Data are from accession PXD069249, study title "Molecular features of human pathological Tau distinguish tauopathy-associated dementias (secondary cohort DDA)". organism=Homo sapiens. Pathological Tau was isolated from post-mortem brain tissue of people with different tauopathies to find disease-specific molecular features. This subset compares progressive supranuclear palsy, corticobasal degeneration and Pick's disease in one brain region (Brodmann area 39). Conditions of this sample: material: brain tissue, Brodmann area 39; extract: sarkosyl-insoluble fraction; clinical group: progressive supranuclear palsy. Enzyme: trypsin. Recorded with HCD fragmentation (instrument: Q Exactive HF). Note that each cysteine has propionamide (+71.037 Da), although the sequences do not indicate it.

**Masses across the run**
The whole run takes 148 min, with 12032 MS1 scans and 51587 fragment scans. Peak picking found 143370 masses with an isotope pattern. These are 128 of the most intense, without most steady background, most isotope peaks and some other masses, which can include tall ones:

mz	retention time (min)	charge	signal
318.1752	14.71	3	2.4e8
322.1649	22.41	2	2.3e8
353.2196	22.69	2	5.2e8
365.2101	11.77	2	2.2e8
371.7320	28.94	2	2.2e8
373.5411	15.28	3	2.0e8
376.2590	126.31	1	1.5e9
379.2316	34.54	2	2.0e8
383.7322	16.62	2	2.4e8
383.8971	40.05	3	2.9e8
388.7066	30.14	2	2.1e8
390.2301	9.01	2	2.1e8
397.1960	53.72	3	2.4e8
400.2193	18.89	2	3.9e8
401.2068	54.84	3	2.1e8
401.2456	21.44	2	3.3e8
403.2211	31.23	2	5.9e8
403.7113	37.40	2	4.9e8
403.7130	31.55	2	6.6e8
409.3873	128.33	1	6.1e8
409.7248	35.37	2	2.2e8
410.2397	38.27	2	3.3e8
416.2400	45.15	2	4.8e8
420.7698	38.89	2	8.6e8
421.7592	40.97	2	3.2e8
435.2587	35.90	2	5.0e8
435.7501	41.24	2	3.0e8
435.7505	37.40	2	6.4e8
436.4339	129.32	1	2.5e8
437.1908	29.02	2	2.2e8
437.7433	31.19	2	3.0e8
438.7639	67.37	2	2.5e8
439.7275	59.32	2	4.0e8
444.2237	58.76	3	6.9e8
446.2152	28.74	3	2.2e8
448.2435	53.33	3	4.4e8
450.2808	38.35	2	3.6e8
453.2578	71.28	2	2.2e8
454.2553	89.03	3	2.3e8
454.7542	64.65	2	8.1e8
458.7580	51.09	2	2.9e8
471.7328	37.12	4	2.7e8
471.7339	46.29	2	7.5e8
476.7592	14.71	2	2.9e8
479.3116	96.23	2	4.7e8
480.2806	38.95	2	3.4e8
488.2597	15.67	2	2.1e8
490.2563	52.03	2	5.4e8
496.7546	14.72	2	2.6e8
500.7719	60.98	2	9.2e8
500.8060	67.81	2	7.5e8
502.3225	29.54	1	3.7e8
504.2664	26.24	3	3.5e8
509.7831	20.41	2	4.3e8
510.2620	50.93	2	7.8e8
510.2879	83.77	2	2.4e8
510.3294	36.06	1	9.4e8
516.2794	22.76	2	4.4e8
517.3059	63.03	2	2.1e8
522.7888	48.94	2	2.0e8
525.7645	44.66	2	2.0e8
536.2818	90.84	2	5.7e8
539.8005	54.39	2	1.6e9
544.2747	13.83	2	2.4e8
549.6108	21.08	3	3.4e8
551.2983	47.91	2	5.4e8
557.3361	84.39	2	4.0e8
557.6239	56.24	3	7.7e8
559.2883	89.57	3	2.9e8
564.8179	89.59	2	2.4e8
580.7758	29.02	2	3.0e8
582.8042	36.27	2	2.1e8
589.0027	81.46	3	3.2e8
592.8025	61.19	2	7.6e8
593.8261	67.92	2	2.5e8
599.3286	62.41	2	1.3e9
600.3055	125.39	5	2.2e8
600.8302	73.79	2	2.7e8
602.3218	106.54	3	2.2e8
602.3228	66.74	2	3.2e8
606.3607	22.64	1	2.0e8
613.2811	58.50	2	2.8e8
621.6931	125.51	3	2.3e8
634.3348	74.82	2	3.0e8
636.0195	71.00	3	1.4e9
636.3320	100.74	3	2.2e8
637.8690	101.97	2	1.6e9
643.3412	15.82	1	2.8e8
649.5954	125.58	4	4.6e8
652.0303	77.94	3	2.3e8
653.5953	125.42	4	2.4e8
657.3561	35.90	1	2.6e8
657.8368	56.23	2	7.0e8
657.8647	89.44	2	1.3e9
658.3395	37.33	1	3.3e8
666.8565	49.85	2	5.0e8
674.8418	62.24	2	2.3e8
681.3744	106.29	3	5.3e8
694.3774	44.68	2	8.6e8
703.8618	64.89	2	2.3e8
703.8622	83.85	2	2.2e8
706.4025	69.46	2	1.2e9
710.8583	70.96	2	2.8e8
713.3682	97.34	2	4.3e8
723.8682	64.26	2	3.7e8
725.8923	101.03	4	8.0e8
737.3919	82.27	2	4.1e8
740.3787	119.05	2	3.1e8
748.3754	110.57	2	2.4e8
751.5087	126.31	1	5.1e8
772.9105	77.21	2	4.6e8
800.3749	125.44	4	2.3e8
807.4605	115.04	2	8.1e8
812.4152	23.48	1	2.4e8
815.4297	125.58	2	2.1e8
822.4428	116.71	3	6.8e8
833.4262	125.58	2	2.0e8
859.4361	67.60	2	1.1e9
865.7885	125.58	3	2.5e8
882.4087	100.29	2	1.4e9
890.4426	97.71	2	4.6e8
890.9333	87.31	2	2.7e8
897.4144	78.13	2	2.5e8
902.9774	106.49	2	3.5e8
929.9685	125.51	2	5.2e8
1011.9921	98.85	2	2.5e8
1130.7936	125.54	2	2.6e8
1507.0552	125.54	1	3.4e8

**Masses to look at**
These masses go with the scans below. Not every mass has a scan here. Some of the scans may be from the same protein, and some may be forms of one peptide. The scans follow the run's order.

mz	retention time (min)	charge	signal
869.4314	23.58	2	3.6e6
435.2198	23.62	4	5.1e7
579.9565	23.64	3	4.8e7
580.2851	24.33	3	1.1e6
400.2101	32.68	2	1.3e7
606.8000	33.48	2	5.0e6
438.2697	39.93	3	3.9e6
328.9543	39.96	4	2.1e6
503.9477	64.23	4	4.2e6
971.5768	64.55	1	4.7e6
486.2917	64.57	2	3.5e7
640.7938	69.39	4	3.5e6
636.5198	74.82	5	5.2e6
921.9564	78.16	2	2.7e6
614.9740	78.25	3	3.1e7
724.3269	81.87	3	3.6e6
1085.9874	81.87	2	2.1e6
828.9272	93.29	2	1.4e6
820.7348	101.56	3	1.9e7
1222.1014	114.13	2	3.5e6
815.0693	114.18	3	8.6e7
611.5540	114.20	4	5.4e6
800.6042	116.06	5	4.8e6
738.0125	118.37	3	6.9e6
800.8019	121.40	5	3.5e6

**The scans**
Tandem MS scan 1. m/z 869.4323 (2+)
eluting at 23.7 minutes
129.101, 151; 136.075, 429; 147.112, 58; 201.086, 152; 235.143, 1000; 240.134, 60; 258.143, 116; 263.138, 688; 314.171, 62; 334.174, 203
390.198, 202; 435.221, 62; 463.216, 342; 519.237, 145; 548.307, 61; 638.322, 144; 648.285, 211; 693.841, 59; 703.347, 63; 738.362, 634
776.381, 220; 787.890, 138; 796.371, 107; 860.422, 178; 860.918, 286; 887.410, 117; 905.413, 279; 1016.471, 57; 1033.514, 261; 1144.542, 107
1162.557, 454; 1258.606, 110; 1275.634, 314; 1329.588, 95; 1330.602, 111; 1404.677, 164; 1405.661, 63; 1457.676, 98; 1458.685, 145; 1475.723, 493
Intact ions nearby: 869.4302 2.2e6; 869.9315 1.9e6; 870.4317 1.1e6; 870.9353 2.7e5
Peak assignments: {"y1": 147.11, "y3": 390.20, "y4": 519.24, "y5": 648.29, "y6": 776.38, "y7": 905.41, "y8": 1033.51, "y9": 1162.56, "y10": 1275.63, "y10 2+": 638.32, "y11": 1404.68, "y12": 1475.72, "y12 2+": 738.36, "y13 2+": 787.89, "b2": 263.14, "b3": 334.17, "b4": 463.22, "b13 2+": 796.37, "y1-H2O": 129.10, "y2-H2O": 258.14, "y7-H2O": 887.41, "y8-NH3": 1016.47, "y9-H2O": 1144.54, "y10-NH3": 1258.61, "y11-H2O 2+": 693.84, "y12-NH3": 1458.69, "a2": 235.14, "a4": 435.22, "precursor-H2O 2+": 860.42, "precursor-NH3 2+": 860.92, "int AE": 201.09, "int AEI": 314.17, "immonium Y": 136.08}
Best candidate: YVAEIEKEKEENEK
Assignment confidence: 0.99

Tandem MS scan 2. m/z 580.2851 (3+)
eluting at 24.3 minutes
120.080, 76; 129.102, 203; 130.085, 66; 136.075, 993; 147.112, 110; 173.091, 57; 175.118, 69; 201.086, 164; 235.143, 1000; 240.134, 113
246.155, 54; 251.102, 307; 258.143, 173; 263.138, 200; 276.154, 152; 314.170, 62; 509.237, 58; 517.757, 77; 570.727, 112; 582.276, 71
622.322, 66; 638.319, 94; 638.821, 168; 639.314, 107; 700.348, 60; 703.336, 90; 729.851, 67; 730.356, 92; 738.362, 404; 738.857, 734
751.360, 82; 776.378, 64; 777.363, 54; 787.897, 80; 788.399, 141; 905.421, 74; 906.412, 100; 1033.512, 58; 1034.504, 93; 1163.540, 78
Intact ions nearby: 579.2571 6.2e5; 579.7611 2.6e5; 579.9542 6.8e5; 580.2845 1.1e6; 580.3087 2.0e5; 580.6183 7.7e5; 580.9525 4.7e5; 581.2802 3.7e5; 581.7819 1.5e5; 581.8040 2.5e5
Relative to scan 1, this peptide measures about 0.98 Da heavier. The peaks in common include scan 1's b2 and y1. Moved by the same mass, divided by the ion's charge: scan 1's y6 to 777.36, y7 to 906.41, y8 to 1034.50, y9 to 1163.54, y10 2+ to 638.82.
Peak assignments: {"y1": 147.11, "y2": 276.15, "y6": 777.36, "y7": 906.41, "y8": 1034.50, "y8 2+": 517.76, "y9": 1163.54, "y9 2+": 582.28, "y10 2+": 638.82, "y11 2+": 703.34, "y12 2+": 738.86, "y13 2+": 788.40, "b2": 263.14, "y1-H2O": 129.10, "y1-NH3": 130.09, "y2-H2O": 258.14, "y8-NH3 2+": 509.24, "y12-H2O 2+": 729.85, "y12-NH3 2+": 730.36, "a2": 235.14, "int AE-CO": 173.09, "int AE": 201.09, "int AEI": 314.17, "immonium Y": 136.08}
Best candidate: YVAEIEKEKEEN[Deamidated]EK
Assignment confidence: 0.95

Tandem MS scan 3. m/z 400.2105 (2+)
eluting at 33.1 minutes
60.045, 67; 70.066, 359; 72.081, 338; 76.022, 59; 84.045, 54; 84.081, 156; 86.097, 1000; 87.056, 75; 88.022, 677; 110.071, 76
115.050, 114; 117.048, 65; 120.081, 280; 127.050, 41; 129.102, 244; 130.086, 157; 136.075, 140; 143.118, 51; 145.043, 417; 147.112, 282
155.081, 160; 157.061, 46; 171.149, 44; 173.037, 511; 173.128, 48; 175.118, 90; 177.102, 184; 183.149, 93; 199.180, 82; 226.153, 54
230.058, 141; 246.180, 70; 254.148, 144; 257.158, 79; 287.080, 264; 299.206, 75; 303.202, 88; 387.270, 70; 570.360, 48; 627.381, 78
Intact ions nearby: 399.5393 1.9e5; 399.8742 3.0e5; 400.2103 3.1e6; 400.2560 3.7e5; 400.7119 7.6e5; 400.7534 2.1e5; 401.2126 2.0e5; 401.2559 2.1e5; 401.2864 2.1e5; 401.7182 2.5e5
Peak assignments: {"y1": 147.11, "y1-H2O": 129.10, "y1-NH3": 130.09, "y2-H2O": 226.15, "a1": 87.06, "immonium P": 70.07, "immonium K-NH3": 84.08, "immonium L/I": 86.10}
Best candidate: NLPGCPK
Assignment confidence: 0.60

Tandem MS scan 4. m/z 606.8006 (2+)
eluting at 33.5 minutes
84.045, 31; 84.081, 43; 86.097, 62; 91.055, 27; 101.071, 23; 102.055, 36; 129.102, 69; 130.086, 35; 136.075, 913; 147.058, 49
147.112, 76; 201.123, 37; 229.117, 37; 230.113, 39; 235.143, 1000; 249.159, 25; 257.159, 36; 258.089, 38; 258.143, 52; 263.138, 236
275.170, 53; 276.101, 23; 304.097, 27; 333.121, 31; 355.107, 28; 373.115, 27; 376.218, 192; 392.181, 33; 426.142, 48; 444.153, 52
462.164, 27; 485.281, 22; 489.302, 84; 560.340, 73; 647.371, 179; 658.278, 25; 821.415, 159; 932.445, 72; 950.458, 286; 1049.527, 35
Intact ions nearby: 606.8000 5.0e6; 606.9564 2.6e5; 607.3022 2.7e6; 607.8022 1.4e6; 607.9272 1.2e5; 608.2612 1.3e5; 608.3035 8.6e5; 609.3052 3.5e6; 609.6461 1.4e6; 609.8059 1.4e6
Peak assignments: {"y1": 147.11, "y2": 275.17, "y3": 376.22, "y4": 489.30, "y5": 560.34, "y6": 647.37, "y7": 821.42, "y8": 950.46, "y9": 1049.53, "b2": 263.14, "b3": 392.18, "y1-H2O": 129.10, "y1-NH3": 130.09, "y2-H2O": 257.16, "y2-NH3": 258.14, "y8-H2O": 932.45, "a2": 235.14, "int VE-CO": 201.12, "int VE": 229.12, "int TQ": 230.11, "int EC-CO": 276.10, "int EC": 304.10, "int CSA": 333.12, "int ECSA": 462.16, "immonium E-H2O": 84.05, "immonium K-NH3": 84.08, "immonium L/I": 86.10, "immonium Q": 101.07, "immonium E": 102.06, "immonium Y": 136.08}
Best candidate: YVECSALTQK
Assignment confidence: 0.99

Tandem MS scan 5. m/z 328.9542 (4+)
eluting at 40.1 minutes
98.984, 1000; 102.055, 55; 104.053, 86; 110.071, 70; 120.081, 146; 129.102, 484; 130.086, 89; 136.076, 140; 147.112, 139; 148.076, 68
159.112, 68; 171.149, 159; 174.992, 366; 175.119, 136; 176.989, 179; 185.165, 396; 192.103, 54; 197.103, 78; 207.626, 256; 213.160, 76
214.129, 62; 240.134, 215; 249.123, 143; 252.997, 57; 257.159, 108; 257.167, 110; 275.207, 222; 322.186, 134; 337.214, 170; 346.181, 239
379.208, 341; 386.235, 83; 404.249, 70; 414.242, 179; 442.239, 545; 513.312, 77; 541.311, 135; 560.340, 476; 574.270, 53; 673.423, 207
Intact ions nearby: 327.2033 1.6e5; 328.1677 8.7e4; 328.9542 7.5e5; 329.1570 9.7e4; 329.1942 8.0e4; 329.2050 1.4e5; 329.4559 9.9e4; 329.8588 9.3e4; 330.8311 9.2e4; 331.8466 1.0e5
Peak assignments: {"y1": 147.11, "y2": 275.21, "y3": 404.25, "y5": 560.34, "y6": 673.42, "y6 2+": 337.21, "b2": 214.13, "b4": 442.24, "b5": 541.31, "y1-H2O": 129.10, "y1-NH3": 130.09, "y3-H2O": 386.24, "b2-NH3": 197.10, "a4": 414.24, "a5": 513.31, "immonium E": 102.06}
Best candidate: GRDIVVLGVEKK
Assignment confidence: 0.99

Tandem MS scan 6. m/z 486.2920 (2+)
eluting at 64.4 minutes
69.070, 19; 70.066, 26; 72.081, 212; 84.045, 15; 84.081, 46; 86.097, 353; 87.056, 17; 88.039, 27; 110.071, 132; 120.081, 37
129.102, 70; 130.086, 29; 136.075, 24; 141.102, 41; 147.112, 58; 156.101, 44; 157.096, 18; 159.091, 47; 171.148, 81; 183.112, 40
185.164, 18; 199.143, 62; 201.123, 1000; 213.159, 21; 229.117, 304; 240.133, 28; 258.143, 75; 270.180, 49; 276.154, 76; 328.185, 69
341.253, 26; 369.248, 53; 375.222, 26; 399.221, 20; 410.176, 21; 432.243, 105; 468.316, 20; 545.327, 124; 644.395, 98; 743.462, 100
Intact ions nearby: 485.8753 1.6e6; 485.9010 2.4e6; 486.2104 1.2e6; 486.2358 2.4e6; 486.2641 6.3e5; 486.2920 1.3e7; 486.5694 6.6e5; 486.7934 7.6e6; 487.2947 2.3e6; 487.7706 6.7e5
Peak assignments: {"y1": 147.11, "y2": 276.15, "y3": 375.22, "y4": 432.24, "y5": 545.33, "y6": 644.40, "y7": 743.46, "b2": 229.12, "b3": 328.19, "y1-H2O": 129.10, "y1-NH3": 130.09, "y2-H2O": 258.14, "a1": 88.04, "a2": 201.12, "int GV": 157.10, "int VV-CO": 171.15, "int IV-CO": 185.16, "int VV": 199.14, "int IV": 213.16, "int VLG": 270.18, "int VVLG": 369.25, "int LGVE": 399.22, "immonium V": 72.08, "immonium E-H2O": 84.05, "immonium K-NH3": 84.08, "immonium L/I": 86.10}
Best candidate: DIVVLGVEK
Assignment confidence: 0.99

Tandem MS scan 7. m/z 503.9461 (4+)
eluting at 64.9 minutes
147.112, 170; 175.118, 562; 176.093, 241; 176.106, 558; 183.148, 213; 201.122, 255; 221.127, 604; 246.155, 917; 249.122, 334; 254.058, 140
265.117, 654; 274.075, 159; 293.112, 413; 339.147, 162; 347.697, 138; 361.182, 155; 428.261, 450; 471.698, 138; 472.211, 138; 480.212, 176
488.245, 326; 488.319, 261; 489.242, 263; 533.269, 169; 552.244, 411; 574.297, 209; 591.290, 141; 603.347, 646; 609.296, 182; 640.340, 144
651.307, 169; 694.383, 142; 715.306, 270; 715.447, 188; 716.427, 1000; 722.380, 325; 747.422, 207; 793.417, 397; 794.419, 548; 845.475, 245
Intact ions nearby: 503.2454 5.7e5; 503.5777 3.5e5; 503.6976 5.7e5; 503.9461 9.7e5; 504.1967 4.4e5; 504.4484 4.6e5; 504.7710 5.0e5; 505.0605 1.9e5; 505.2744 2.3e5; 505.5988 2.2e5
Peak assignments: no assignments
Best candidate: no peptide assigned

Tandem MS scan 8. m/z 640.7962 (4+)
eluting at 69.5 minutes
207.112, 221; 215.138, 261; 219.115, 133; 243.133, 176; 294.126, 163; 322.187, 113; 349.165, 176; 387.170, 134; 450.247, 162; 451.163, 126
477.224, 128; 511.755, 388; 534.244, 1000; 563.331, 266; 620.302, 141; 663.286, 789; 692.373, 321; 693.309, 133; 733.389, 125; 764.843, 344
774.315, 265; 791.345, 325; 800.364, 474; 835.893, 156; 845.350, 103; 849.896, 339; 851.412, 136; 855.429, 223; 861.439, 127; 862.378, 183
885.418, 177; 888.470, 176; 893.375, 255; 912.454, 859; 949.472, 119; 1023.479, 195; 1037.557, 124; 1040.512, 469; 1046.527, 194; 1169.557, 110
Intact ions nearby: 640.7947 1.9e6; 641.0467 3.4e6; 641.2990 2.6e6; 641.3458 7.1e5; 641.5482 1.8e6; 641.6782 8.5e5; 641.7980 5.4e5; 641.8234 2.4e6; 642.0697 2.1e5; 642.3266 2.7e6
Peak assignments: {"y2": 349.17, "y3": 477.22, "y4": 534.24, "y5": 663.29, "y6": 791.35, "y7": 862.38, "b3": 451.16, "b7": 893.38, "b13 2+": 764.84, "b14 2+": 800.36, "b15 2+": 849.90, "b16 2+": 885.42, "y6-NH3": 774.32, "y6-H2O 2+": 387.17, "y7-NH3": 845.35, "a2": 294.13}
Best candidate: CFEKNEAIQAAHDAVAQEGQCR
Assignment confidence: 0.99
Looks chimeric with: AYGQQLTDWAK [z=2] - y5 620.30, y6 733.39, y7 861.44, y9 1046.53

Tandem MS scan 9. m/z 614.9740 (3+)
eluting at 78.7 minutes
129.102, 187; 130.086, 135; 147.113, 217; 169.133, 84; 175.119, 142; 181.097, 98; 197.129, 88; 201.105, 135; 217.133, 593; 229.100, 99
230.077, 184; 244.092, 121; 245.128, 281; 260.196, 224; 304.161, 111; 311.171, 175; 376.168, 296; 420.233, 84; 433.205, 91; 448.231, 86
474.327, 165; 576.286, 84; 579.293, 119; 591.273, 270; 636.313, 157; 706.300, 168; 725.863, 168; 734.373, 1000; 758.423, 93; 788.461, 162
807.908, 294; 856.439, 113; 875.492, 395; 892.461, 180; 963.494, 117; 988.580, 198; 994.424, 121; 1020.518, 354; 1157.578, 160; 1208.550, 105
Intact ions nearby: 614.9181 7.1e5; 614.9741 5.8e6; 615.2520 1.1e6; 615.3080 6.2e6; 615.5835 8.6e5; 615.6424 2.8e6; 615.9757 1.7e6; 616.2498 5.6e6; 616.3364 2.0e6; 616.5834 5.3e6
Peak assignments: {"y1": 147.11, "y2": 260.20, "y4": 474.33, "y8": 892.46, "y9": 963.49, "y10": 1020.52, "y11": 1157.58, "y11 2+": 579.29, "y12 2+": 636.31, "y14 2+": 734.37, "y15 2+": 807.91, "y16 2+": 856.44, "b2": 229.10, "b3": 376.17, "y1-H2O": 129.10, "y1-NH3": 130.09, "y14-NH3 2+": 725.86, "a2": 201.11, "int PV-CO": 169.13, "int PV": 197.13, "int PF-CO": 217.13, "int PF": 245.13, "int PVN": 311.17, "int PVNH": 448.23, "int PVNHGA": 576.29}
Best candidate: MPFPVNHGASSEDTLLK
Assignment confidence: 0.99

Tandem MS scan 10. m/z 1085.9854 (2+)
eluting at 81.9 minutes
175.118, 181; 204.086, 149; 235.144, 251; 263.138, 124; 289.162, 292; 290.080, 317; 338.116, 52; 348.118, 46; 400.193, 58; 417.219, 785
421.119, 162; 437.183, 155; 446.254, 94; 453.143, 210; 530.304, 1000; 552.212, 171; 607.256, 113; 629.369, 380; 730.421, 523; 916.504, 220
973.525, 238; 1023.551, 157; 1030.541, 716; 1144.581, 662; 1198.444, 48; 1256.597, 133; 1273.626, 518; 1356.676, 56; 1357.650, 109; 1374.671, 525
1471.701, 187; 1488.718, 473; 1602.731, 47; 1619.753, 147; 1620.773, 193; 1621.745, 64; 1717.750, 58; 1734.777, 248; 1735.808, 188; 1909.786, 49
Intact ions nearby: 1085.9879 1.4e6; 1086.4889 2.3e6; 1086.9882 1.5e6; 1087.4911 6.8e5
Peak assignments: {"y1": 175.12, "y2": 289.16, "y3": 417.22, "y4": 530.30, "y5": 629.37, "y6": 730.42, "y7": 916.50, "y8": 973.53, "y9": 1030.54, "y10": 1144.58, "y11": 1273.63, "y12": 1374.67, "y13": 1488.72, "y14": 1619.75, "y15": 1734.78, "b2": 263.14, "b3": 437.18, "b4": 552.21, "b10": 1198.44, "y3-NH3": 400.19, "y11-NH3": 1256.60, "y12-H2O": 1356.68, "y12-NH3": 1357.65, "y13-NH3": 1471.70, "y14-NH3": 1602.73, "y15-NH3": 1717.75, "a2": 235.14, "int CD": 290.08, "int YC": 338.12, "int CDM": 421.12, "int YCD": 453.14}
Best candidate: VYCDMNTENGGWTVIQNR
Assignment confidence: 0.99

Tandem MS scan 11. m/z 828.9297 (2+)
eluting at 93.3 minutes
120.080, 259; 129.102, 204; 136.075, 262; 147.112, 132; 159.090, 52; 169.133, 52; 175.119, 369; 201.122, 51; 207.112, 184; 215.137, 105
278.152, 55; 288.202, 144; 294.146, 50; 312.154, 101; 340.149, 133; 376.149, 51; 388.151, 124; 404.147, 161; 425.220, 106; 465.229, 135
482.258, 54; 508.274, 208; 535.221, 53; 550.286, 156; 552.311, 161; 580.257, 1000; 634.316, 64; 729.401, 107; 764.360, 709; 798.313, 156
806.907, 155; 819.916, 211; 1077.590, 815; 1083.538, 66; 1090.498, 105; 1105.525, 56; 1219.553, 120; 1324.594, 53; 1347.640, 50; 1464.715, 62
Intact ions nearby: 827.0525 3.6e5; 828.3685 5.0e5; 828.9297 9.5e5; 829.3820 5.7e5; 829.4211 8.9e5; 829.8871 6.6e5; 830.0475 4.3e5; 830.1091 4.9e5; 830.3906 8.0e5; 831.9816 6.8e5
Peak assignments: {"y1": 175.12, "y4": 552.31, "y9": 1077.59, "b2": 215.14, "b4": 465.23, "b5": 580.26, "b10": 1105.53, "y8-NH3 2+": 482.26, "b13-H2O": 1464.72, "precursor-H2O 2+": 819.92, "int TV": 201.12, "int DPV": 312.15, "immonium Y": 136.08}
Best candidate: LTVEDPVTVEYITR plus a sodium ion in place of a proton (+21.982 Da), site not determined
Assignment confidence: 0.30

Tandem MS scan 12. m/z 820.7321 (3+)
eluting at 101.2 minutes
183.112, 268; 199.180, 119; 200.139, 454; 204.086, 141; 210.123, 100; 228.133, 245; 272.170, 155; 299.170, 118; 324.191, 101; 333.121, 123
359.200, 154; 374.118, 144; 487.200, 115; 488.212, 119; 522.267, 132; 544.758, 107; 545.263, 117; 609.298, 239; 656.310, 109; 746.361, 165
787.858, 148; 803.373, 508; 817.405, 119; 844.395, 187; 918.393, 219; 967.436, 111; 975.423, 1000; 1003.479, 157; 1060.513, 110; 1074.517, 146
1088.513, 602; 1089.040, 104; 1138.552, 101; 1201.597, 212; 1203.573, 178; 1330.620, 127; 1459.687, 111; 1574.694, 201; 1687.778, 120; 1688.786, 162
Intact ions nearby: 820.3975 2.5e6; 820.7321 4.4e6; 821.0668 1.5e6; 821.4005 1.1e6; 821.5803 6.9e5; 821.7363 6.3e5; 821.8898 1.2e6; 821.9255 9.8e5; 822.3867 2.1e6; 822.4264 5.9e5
Peak assignments: {"y2": 272.17, "y3": 359.20, "y4": 522.27, "y5": 609.30, "y6": 746.36, "y7": 803.37, "y8": 918.39, "y9": 975.42, "y9 2+": 488.21, "y10": 1088.51, "y10 2+": 544.76, "y11": 1201.60, "y12": 1330.62, "y13": 1459.69, "y14": 1574.69, "y14 2+": 787.86, "y15": 1687.78, "y15 2+": 844.40, "y17 2+": 967.44, "b2": 228.13, "b2-H2O": 210.12, "b3-NH3": 324.19, "b6-NH3": 656.31, "a2": 200.14, "int LGQ": 299.17, "int GQM[Oxidation]": 333.12, "int DEE": 374.12, "int IDEE": 487.20, "y10 2+ iso1": 545.26, "y15 iso1": 1688.79}
Best candidate: QVLGQM[Oxidation]VIDEELLGDGHSYSPR as its M+1 isotope
Assignment confidence: 0.85
Not ruled out: QVLGQ[Deamidated]M[Oxidation]VIDEELLGDGHSYSPR (prob. 0.05)

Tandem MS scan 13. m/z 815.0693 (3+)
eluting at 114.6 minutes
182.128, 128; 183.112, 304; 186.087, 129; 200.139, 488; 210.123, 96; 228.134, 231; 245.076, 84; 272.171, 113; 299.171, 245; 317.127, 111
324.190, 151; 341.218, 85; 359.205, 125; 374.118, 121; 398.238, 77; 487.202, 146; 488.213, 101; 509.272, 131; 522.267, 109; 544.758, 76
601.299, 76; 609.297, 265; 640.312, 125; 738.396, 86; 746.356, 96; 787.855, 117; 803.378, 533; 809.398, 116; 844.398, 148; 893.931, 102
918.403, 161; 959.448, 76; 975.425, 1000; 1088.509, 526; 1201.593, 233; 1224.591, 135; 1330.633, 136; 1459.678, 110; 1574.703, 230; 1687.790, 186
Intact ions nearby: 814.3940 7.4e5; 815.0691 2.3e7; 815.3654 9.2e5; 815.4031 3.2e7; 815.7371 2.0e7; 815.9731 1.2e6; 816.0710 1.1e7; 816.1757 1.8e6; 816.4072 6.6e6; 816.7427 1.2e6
Peak assignments: {"y2": 272.17, "y3": 359.21, "y4": 522.27, "y5": 609.30, "y6": 746.36, "y7": 803.38, "y8": 918.40, "y9": 975.43, "y9 2+": 488.21, "y10": 1088.51, "y10 2+": 544.76, "y11": 1201.59, "y11 2+": 601.30, "y12": 1330.63, "y13": 1459.68, "y14": 1574.70, "y14 2+": 787.86, "y15": 1687.79, "y15 2+": 844.40, "y16 2+": 893.93, "y17 2+": 959.45, "b2": 228.13, "b3": 341.22, "b4": 398.24, "b2-H2O": 210.12, "b3-NH3": 324.19, "b5-NH3": 509.27, "b6-NH3": 640.31, "b7-H2O": 738.40, "b11-H2O": 1224.59, "a2": 200.14, "precursor-NH3 3+": 809.40, "int GQ": 186.09, "int DE": 245.08, "int LGQ": 299.17, "int GQM": 317.13, "int DEE": 374.12, "int IDEE": 487.20}
Best candidate: QVLGQMVIDEELLGDGHSYSPR
Assignment confidence: 0.99

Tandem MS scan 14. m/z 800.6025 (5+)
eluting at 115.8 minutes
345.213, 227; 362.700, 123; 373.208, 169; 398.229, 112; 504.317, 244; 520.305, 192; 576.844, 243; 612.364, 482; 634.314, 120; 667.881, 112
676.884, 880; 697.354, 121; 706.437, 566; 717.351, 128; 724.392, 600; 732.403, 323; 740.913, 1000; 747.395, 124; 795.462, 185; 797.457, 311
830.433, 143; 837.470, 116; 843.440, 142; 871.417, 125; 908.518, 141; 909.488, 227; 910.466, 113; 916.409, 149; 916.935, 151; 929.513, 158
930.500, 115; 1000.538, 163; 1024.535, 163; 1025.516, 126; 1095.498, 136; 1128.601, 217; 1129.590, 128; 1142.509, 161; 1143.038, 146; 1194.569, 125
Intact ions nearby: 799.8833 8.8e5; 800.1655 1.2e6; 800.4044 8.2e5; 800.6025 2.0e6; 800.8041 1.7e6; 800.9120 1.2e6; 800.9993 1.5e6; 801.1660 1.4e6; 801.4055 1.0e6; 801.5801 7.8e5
Peak assignments: {"y8 2+": 520.31, "y9 2+": 576.84, "y10 2+": 612.36, "y11 2+": 676.88, "y12 2+": 740.91, "y13 2+": 797.46, "y7-NH3": 909.49, "y11-H2O 2+": 667.88, "y12-NH3 2+": 732.40}
Best candidate: APDAGGCLHADPDLGVLCPTGCQLQEALLQQERPIR as its M+1 isotope
Assignment confidence: 0.60

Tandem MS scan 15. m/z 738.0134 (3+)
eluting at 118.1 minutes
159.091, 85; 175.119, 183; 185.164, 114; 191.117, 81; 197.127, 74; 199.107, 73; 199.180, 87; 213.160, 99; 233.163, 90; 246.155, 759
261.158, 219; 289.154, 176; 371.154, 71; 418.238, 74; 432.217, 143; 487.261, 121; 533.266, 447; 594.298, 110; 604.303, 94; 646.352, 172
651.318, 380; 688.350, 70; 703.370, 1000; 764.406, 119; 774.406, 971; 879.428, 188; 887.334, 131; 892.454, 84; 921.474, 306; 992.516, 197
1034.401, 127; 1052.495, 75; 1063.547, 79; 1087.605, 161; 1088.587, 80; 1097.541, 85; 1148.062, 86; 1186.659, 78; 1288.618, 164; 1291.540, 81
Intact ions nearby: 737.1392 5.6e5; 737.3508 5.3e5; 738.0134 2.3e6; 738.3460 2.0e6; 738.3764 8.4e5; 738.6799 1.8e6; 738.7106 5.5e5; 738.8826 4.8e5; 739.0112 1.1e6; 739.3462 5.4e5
Peak assignments: {"y1": 175.12, "y2": 246.16, "y4": 432.22, "y5": 533.27, "y6": 646.35, "y7": 703.37, "y8": 774.41, "y9": 921.47, "y10": 992.52, "b11": 1291.54}
Best candidate: ICALDDNVCMAFAGLTADAR
Assignment confidence: 0.90

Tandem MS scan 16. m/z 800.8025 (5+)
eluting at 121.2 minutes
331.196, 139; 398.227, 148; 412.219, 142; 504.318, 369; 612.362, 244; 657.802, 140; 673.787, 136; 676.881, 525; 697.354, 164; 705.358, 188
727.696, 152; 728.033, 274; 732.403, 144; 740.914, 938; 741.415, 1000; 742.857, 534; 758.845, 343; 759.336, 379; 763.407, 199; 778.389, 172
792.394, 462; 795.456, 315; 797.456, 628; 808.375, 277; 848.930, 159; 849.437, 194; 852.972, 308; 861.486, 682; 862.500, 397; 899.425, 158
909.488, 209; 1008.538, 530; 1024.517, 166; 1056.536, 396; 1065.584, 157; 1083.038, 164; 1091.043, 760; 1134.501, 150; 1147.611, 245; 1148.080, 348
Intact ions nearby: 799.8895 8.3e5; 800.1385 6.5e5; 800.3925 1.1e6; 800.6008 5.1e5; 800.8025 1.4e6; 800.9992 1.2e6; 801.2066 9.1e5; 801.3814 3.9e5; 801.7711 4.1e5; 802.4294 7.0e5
Peak assignments: {"y10 2+": 612.36, "y11 2+": 676.88, "y12 2+": 740.91, "y13 2+": 797.46, "y14 2+": 861.49, "y7-NH3": 909.49, "y12-NH3 2+": 732.40, "y14-NH3 2+": 852.97, "y12 2+ iso1": 741.42}
Best candidate: APDAGGCLHADPDLGVLCPTGCQLQEALLQQERPIR as its M+2 isotope
Assignment confidence: 0.60

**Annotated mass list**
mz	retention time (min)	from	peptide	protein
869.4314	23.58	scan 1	YVAEIEKEKEENEK	PSMA7
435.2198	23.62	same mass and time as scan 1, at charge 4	YVAEIEKEKEENEK	PSMA7
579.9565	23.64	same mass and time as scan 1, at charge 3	YVAEIEKEKEENEK	PSMA7
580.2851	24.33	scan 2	YVAEIEKEKEEN[Deamidated]EK	PSMA7
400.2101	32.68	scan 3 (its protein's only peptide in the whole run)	NLPGCPK (uncertain)	ZNF541, if the peptide is right (rests on one peptide)
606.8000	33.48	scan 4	YVECSALTQK	CDC42 (or a close relative)
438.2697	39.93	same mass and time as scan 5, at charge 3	GRDIVVLGVEKK	PSMA7
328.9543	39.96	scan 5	GRDIVVLGVEKK	PSMA7
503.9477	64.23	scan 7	not assigned	-
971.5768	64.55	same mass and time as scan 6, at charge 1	DIVVLGVEK	PSMA7
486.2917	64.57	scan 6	DIVVLGVEK	PSMA7
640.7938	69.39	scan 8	CFEKNEAIQAAHDAVAQEGQCR	UCHL1
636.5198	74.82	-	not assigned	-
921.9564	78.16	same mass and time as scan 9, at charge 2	MPFPVNHGASSEDTLLK	UCHL1
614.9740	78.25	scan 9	MPFPVNHGASSEDTLLK	UCHL1
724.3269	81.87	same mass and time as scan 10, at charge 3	VYCDMNTENGGWTVIQNR	FGB
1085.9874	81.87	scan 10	VYCDMNTENGGWTVIQNR	FGB
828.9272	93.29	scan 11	LTVEDPVTVEYITR + a sodium ion in place of a proton (+21.982 Da) (site open) (only a guess)	PSMA7 (or a close relative), if the peptide is right
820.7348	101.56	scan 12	QVLGQM[Oxidation]VIDEELLGDGHSYSPR as its M+1 isotope (modification uncertain)	PSMB4
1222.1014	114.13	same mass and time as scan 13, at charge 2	QVLGQMVIDEELLGDGHSYSPR	PSMB4
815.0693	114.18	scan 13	QVLGQMVIDEELLGDGHSYSPR	PSMB4
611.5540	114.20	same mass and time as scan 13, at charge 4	QVLGQMVIDEELLGDGHSYSPR	PSMB4
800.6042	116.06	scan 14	APDAGGCLHADPDLGVLCPTGCQLQEALLQQERPIR as its M+1 isotope (uncertain)	FGB, if the peptide is right
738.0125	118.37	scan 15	ICALDDNVCMAFAGLTADAR	PSMA7
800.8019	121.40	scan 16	APDAGGCLHADPDLGVLCPTGCQLQEALLQQERPIR as its M+2 isotope (uncertain)	FGB, if the peptide is right

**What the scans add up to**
- Scans 1, 2, 5, 6 and 15: 4 peptides of Proteasome subunit alpha type-7 (PSMA7, O14818). These scans cover residues 37-48, 62-81 and 228-241 of its 248 residues. Scan 11 may belong here too.
- Scans 8 and 9: 2 peptides of Ubiquitin carboxyl-terminal hydrolase isozyme L1 (UCHL1, P09936). These scans cover residues 132-153 and 179-195 of its 223 residues.